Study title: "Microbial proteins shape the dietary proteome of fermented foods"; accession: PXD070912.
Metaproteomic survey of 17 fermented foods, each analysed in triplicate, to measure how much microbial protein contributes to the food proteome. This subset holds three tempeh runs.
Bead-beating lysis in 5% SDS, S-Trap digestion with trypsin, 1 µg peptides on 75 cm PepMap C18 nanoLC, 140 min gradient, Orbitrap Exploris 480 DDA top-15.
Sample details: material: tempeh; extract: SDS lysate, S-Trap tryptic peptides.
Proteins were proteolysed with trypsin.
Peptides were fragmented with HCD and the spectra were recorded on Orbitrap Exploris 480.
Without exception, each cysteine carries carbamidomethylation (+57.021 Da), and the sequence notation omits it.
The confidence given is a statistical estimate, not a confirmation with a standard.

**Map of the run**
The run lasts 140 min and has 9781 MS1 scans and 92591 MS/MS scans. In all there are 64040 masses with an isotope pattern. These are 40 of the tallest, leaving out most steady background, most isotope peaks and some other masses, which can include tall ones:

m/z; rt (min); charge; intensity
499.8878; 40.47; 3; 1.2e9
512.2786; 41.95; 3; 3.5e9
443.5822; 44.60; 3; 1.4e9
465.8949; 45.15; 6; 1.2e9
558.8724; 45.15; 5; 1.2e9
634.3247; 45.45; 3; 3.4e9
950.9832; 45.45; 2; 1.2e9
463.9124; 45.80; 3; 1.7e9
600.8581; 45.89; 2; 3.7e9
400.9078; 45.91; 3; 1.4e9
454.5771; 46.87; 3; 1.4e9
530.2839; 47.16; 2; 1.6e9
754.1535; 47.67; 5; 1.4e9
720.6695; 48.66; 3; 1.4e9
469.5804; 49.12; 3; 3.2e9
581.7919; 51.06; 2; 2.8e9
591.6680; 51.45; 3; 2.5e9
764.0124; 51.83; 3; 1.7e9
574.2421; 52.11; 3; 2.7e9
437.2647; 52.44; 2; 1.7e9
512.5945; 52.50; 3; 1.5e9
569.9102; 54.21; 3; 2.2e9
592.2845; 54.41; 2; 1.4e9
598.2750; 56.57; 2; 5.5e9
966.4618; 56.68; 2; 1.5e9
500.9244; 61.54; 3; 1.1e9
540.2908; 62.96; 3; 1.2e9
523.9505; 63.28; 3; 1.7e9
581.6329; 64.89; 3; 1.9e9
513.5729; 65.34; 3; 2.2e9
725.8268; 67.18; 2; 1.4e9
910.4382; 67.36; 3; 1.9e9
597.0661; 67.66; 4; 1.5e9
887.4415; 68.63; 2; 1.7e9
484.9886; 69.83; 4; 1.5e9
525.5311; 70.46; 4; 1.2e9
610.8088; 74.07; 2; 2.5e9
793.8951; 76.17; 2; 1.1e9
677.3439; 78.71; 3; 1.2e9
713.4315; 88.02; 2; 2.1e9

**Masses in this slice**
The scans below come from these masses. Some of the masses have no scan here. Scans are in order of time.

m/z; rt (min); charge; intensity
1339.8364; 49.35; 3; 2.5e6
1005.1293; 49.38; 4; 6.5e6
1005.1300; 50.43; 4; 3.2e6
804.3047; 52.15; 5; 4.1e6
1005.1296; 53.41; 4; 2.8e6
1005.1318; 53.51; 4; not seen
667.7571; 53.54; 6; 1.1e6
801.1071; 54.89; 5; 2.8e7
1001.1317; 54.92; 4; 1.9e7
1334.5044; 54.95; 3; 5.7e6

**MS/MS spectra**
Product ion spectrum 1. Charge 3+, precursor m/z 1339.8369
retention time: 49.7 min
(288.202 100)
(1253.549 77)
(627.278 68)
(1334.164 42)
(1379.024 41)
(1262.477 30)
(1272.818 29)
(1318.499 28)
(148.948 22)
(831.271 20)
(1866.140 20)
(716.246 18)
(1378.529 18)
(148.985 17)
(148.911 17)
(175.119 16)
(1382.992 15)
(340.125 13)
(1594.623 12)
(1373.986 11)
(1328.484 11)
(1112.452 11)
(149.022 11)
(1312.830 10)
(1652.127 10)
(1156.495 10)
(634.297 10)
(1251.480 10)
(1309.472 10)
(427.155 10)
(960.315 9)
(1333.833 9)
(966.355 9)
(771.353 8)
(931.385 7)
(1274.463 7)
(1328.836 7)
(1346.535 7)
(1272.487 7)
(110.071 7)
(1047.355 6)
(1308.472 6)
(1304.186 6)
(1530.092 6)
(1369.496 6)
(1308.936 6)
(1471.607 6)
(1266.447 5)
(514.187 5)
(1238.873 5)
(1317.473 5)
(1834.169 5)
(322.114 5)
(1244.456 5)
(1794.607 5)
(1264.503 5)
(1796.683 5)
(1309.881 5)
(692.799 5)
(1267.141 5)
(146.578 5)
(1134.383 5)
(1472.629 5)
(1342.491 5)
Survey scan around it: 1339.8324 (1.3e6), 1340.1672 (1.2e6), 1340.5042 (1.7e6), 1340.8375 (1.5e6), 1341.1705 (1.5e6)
Sequence: SDHSSSDDESSKPCCDLCM(ox)CTASMPPQCHCADIR
Match confidence: strong, 95%
Fragment matches:
175.119	y1
288.202	y2
634.297	y5
771.353	y6
931.385	y7
1156.495	y9
1253.549	y10
627.278	y10++
692.799	y11++
1471.607	y12
1112.452	y18++
1378.529	y22++
1272.487	y32+++
340.125	b3
427.155	b4
514.187	b5
716.246	b7
831.271	b8
960.315	b9
1047.355	b10
1134.383	b11
1262.477	b12
1794.607	b16
1317.473	b23++
1382.992	b24++
1369.496	y22-H2O++
322.114	b3-H2O
1244.456	b12-H2O
1342.491	b13-NH3
1308.936	b23-NH3++
1373.986	b24-H2O++
1318.499	prec-CH4SO+++
1333.833	prec-H2O+++
1334.164	prec-NH3+++
110.071	Imm-H
1379.024	y22++ iso1

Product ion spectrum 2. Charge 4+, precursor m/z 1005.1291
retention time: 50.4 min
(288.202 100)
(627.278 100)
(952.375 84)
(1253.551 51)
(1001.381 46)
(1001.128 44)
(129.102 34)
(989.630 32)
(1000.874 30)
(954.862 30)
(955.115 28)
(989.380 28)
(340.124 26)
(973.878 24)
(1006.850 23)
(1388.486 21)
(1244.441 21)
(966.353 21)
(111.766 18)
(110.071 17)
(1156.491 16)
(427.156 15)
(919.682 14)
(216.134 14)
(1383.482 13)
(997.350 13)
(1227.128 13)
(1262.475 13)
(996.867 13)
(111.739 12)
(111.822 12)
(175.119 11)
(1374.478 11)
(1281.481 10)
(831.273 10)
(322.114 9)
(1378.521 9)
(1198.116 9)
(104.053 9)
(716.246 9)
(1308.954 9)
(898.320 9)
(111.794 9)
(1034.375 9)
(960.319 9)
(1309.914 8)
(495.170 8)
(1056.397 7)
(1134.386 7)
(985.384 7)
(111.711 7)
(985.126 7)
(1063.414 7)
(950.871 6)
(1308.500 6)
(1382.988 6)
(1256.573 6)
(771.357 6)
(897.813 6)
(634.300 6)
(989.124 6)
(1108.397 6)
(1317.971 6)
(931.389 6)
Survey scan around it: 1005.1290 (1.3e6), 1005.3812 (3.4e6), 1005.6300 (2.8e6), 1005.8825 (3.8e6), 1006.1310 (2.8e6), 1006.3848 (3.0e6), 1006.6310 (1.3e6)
Sequence: SDHSSSDDESSKPCCDLCM(ox)CTASMPPQCHCADIR
Match confidence: weak, 45%
Could also be: SDHSSSDDESSKPCCDLCMCTASM(ox)PPQCHCADIR [weak, 45%]
The site of the modification is ambiguous.
Fragment matches under the best match:
175.119	y1
288.202	y2
634.300	y5
771.357	y6
931.389	y7
1156.491	y9
1253.551	y10
627.278	y10++
1378.521	y22++
340.124	b3
427.156	b4
716.246	b7
831.273	b8
960.319	b9
1134.386	b11
1262.475	b12
897.813	b16++
1034.375	b18++
1382.988	b24++
322.114	b3-H2O
1308.954	b23-NH3++
1374.478	b24-NH3++
989.124	prec-CH4SO++++
1000.874	prec-NH3++++
216.134	int(SK)
104.053	Imm-M
110.071	Imm-H
898.320	b16++ iso1
1001.128	prec-NH3++++ iso1
1001.381	prec-NH3++++ iso2
1383.482	b24++ iso1

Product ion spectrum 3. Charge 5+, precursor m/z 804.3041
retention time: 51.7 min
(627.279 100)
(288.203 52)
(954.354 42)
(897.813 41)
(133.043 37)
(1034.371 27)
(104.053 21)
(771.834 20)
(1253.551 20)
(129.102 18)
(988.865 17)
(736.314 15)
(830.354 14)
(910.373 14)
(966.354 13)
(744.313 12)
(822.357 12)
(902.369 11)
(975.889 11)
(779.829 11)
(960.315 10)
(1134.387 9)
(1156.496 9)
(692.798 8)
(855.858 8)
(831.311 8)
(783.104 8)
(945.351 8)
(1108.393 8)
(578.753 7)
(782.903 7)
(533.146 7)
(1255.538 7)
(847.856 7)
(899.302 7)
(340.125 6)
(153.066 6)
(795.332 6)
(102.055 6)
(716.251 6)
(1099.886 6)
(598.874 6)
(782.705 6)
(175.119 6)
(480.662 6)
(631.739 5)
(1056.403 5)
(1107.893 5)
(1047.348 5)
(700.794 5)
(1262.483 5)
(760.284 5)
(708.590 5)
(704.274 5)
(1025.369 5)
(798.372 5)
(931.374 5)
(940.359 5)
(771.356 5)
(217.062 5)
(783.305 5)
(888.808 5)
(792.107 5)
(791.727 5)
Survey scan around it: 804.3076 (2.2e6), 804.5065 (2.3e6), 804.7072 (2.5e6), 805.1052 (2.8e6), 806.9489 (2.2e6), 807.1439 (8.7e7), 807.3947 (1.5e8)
The same neutral mass as scan 1, at another charge, but 2 min later. A modification may sit on another residue here, which would move the fragments between the two sites. The peaks in common include scan 1's b11, b12, y1, y2, y6, y9, y10 and y10++.
Sequence: SDHSSSDDESSKPCCDLCMCTASM(ox)PPQCHCADIR
Match confidence: moderate, 80%
Could also be: SDHSSSDDESSKPCCDLCM(ox)CTASMPPQCHCADIR [very weak, 20%]
The site of the modification is ambiguous.
Fragment matches under the best match:
175.119	y1
288.203	y2
771.356	y6
1156.496	y9
578.753	y9++
1253.551	y10
627.279	y10++
700.794	y11++
744.313	y12++
779.829	y13++
830.354	y14++
910.373	y15++
975.889	y16++
704.274	y17+++
340.125	b3
716.251	b7
960.315	b9
480.662	b9++
1047.348	b10
1134.387	b11
1262.483	b12
631.739	b12++
760.284	b14++
897.813	b16++
598.874	b16+++
954.354	b17++
1034.371	b18++
1099.886	b19++
888.808	b16-H2O++
945.351	b17-H2O++
1025.369	b18-H2O++
533.146	int(PCCD)
102.055	Imm-E
104.053	Imm-M
133.043	Imm-C(cam)

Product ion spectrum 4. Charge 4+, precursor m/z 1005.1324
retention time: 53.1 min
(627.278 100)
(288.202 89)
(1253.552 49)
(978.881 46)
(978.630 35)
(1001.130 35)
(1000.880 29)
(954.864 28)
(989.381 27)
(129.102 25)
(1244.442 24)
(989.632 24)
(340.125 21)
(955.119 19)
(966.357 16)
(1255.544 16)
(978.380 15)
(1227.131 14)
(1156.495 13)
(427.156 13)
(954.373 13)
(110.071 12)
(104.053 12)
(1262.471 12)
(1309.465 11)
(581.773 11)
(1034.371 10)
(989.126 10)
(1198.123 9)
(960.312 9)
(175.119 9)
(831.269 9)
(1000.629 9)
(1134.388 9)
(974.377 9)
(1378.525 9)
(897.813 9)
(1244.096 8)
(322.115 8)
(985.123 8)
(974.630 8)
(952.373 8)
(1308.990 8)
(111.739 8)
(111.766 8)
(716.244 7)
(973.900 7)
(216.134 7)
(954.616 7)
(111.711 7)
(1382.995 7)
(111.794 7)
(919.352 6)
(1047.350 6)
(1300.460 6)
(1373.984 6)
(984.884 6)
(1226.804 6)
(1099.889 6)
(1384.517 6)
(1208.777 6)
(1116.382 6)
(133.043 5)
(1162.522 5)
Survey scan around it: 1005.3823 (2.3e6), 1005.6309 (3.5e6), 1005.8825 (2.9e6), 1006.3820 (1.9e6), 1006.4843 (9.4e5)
Same neutral mass as scan 1, in a different charge state, but 3 min later. A modification may sit on another residue here, which would move the fragments between the two sites. Shared peaks include scan 1's b12, b24++, y1, y2, y9, y10, y10++ and y22++.
Sequence: SDHSSSDDESSKPCCDLCMCTASM(ox)PPQCHCADIR
Match confidence: strong, 90%
Could also be: SDHSSSDDESSKPCCDLCM(ox)CTASMPPQCHCADIR [very weak, 5%]
The site of the modification is ambiguous.
Fragment matches under the best match:
175.119	y1
288.202	y2
1156.495	y9
1253.552	y10
627.278	y10++
1378.525	y22++
919.352	y22+++
1226.804	y31+++
954.616	y32++++
340.125	b3
427.156	b4
716.244	b7
831.269	b8
960.312	b9
1047.350	b10
1134.388	b11
1262.471	b12
897.813	b16++
1034.371	b18++
1099.889	b19++
1309.465	b23++
1382.995	b24++
1244.096	b32+++
322.115	b3-H2O
1116.382	b11-H2O
1300.460	b23-H2O++
1373.984	b24-H2O++
989.126	prec-CH4SO++++
1000.629	prec-H2O++++
1000.880	prec-NH3++++
216.134	int(SK)
104.053	Imm-M
110.071	Imm-H
133.043	Imm-C(cam)
954.864	y32++++ iso1
955.119	y32++++ iso2
989.381	prec-CH4SO++++ iso1
989.632	prec-CH4SO++++ iso2
1001.130	prec-NH3++++ iso1
1227.131	y31+++ iso1

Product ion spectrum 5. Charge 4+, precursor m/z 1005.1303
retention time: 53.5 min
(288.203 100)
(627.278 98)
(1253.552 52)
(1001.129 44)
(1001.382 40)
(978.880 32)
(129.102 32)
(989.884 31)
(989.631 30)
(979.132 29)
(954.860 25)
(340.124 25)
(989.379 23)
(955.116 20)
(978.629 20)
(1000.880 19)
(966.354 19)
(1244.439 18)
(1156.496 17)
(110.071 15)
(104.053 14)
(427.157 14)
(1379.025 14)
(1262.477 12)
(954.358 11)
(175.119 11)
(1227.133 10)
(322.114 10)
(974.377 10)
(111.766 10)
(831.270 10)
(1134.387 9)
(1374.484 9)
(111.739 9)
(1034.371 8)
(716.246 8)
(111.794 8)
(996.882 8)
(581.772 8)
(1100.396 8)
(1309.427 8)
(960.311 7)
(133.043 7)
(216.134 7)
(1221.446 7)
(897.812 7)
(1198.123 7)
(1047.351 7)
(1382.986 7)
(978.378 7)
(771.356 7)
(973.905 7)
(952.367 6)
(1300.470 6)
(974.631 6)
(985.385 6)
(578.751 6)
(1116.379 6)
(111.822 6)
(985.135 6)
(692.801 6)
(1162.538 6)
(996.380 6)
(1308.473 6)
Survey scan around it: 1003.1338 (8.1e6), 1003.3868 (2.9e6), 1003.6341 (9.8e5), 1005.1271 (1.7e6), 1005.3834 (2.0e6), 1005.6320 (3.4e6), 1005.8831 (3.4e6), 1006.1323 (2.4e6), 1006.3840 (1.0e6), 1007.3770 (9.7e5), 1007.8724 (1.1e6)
Same neutral mass as scan 1, at another charge, but 4 min later. The peaks in common include that scan's b24++, y1, y2, y6, y9, y10, y10++ and y11++.
Sequence: SDHSSSDDESSKPCCDLCM(ox)CTASMPPQCHCADIR
Match confidence: strong, 85%
Could also be: SDHSSSDDESSKPCCDLCMCTASM(ox)PPQCHCADIR [very weak, 15%]
The site of the modification is ambiguous.
Fragment matches under the best match:
175.119	y1
288.203	y2
771.356	y6
1156.496	y9
578.751	y9++
1253.552	y10
627.278	y10++
692.801	y11++
340.124	b3
427.157	b4
716.246	b7
831.270	b8
960.311	b9
1047.351	b10
1134.387	b11
1262.477	b12
897.812	b16++
954.358	b17++
1034.371	b18++
1382.986	b24++
322.114	b3-H2O
1116.379	b11-H2O
1000.880	prec-NH3++++
216.134	int(SK)
104.053	Imm-M
110.071	Imm-H
133.043	Imm-C(cam)
954.860	b17++ iso1
1001.129	prec-NH3++++ iso1
1001.382	prec-NH3++++ iso2

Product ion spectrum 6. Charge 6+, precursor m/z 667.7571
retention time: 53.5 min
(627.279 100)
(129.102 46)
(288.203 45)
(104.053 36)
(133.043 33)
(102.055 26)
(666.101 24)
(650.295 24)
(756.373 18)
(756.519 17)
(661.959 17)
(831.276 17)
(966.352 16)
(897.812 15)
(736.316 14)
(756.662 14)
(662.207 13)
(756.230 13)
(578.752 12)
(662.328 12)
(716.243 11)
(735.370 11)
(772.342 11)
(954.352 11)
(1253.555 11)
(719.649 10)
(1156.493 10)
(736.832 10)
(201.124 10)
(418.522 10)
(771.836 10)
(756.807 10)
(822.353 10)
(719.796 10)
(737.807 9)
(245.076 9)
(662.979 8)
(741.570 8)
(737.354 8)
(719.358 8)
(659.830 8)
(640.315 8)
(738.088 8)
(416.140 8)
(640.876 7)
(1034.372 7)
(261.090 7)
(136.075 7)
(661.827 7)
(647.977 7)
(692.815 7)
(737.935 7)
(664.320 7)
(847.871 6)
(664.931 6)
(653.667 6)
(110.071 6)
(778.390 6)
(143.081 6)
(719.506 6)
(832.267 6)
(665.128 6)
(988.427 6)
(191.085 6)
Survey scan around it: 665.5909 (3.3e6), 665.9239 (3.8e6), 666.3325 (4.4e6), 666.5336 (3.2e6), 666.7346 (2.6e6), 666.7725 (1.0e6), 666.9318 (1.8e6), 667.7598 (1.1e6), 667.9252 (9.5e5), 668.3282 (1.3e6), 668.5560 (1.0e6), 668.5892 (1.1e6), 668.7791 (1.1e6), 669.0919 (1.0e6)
Relative to scan 1, the neutral mass is about 15.99 Da lighter. The peaks in common include scan 1's b7, b8, y2, y9, y10 and y10++.
Sequence: SDHSSSDDESSKPCCDLCMCTASMPPQCHCADIR
Match confidence: strong, 90%
Fragment matches:
288.203	y2
1156.493	y9
578.752	y9++
1253.555	y10
627.279	y10++
418.522	y10+++
736.316	y12++
771.836	y13++
822.353	y14++
716.243	b7
831.276	b8
416.140	b8++
897.812	b16++
954.352	b17++
1034.372	b18++
102.055	Imm-E
104.053	Imm-M
110.071	Imm-H
133.043	Imm-C(cam)
772.342	y13++ iso1

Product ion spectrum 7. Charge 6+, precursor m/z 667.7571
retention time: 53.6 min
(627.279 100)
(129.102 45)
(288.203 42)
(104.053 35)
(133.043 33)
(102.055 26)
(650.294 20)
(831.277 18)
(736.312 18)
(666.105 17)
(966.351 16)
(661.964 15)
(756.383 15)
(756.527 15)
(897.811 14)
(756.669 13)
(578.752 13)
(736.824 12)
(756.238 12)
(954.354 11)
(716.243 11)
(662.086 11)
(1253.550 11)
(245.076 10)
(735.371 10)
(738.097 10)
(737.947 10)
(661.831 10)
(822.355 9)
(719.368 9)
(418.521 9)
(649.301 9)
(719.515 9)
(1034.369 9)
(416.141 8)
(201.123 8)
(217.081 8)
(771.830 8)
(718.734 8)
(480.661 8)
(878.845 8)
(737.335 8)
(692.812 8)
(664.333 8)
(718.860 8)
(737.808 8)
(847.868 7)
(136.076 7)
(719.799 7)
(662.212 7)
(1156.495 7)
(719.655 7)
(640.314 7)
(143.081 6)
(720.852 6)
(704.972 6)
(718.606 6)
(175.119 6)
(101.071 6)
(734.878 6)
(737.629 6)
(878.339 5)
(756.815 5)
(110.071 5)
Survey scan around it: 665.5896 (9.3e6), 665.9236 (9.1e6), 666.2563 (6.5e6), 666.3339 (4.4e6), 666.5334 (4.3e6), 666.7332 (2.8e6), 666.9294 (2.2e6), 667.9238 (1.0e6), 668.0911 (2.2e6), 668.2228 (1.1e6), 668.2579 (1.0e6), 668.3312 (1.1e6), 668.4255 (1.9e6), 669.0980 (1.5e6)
The same precursor as scan 6 and at about the same time. Shared peaks include scan 6's y9, y9++, y10, y10++, y10+++, y12++, y13++ and y14++.
Sequence: SDHSSSDDESSKPCCDLCMCTASMPPQCHCADIR
Match confidence: strong, 90%
Fragment matches:
175.119	y1
288.203	y2
1156.495	y9
578.752	y9++
1253.550	y10
627.279	y10++
418.521	y10+++
736.312	y12++
771.830	y13++
822.355	y14++
716.243	b7
831.277	b8
416.141	b8++
480.661	b9++
897.811	b16++
954.354	b17++
1034.369	b18++
217.081	int(ES)
245.076	int(DE)
101.071	Imm-Q
102.055	Imm-E
104.053	Imm-M
110.071	Imm-H
133.043	Imm-C(cam)

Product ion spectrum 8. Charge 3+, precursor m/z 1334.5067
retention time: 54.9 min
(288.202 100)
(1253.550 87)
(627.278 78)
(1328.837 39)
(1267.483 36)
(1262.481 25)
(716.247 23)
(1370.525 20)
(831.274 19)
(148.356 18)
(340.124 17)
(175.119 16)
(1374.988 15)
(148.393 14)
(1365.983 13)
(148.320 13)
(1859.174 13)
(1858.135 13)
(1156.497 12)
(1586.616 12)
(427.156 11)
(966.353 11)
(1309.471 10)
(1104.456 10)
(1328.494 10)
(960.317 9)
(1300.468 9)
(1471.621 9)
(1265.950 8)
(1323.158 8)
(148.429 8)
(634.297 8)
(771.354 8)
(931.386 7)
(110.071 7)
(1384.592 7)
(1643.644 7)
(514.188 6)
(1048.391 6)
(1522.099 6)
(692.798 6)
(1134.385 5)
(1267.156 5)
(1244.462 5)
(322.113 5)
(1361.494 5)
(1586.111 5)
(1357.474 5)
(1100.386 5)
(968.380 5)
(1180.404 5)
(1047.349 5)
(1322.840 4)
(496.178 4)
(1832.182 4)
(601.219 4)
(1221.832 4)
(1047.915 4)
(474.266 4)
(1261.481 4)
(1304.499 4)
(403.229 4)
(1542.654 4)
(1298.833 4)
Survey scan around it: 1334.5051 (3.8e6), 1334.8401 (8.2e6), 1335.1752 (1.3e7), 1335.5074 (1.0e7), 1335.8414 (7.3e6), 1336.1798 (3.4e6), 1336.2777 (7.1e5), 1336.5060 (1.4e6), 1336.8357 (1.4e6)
Same neutral mass as scan 6, in a different charge state. The peaks in common include that scan's b7, b8, y2, y9, y10 and y10++.
Sequence: SDHSSSDDESSKPCCDLCMCTASMPPQCHCADIR
Match confidence: very strong, 99%
Fragment matches:
175.119	y1
288.202	y2
403.229	y3
474.266	y4
634.297	y5
771.354	y6
931.386	y7
1156.497	y9
1253.550	y10
627.278	y10++
1384.592	y11
692.798	y11++
1471.621	y12
1542.654	y13
1047.915	y17++
1104.456	y18++
1370.525	y22++
1586.111	y26++
1643.644	y27++
1267.156	y32+++
340.124	b3
427.156	b4
514.188	b5
601.219	b6
716.247	b7
831.274	b8
960.317	b9
1047.349	b10
1134.385	b11
1262.481	b12
1265.950	b22++
1309.471	b23++
1374.988	b24++
322.113	b3-H2O
496.178	b5-H2O
1244.462	b12-H2O
1300.468	b23-H2O++
1365.983	b24-H2O++
1328.494	prec-H2O+++
1328.837	prec-NH3+++
110.071	Imm-H
1586.616	y26++ iso1

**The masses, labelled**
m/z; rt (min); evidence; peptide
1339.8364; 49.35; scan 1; SDHSSSDDESSKPCCDLCM(ox)CTASMPPQCHCADIR
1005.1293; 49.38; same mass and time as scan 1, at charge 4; SDHSSSDDESSKPCCDLCM(ox)CTASMPPQCHCADIR
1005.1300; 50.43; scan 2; SDHSSSDDESSKPCCDLCM(ox)CTASMPPQCHCADIR (site uncertain)
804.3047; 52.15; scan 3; SDHSSSDDESSKPCCDLCMCTASM(ox)PPQCHCADIR (site uncertain)
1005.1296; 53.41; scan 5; SDHSSSDDESSKPCCDLCM(ox)CTASMPPQCHCADIR (site uncertain)
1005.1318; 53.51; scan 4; SDHSSSDDESSKPCCDLCMCTASM(ox)PPQCHCADIR (site uncertain)
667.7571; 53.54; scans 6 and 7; SDHSSSDDESSKPCCDLCMCTASMPPQCHCADIR
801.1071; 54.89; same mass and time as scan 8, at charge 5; SDHSSSDDESSKPCCDLCMCTASMPPQCHCADIR
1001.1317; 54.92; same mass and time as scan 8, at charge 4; SDHSSSDDESSKPCCDLCMCTASMPPQCHCADIR
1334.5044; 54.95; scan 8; SDHSSSDDESSKPCCDLCMCTASMPPQCHCADIR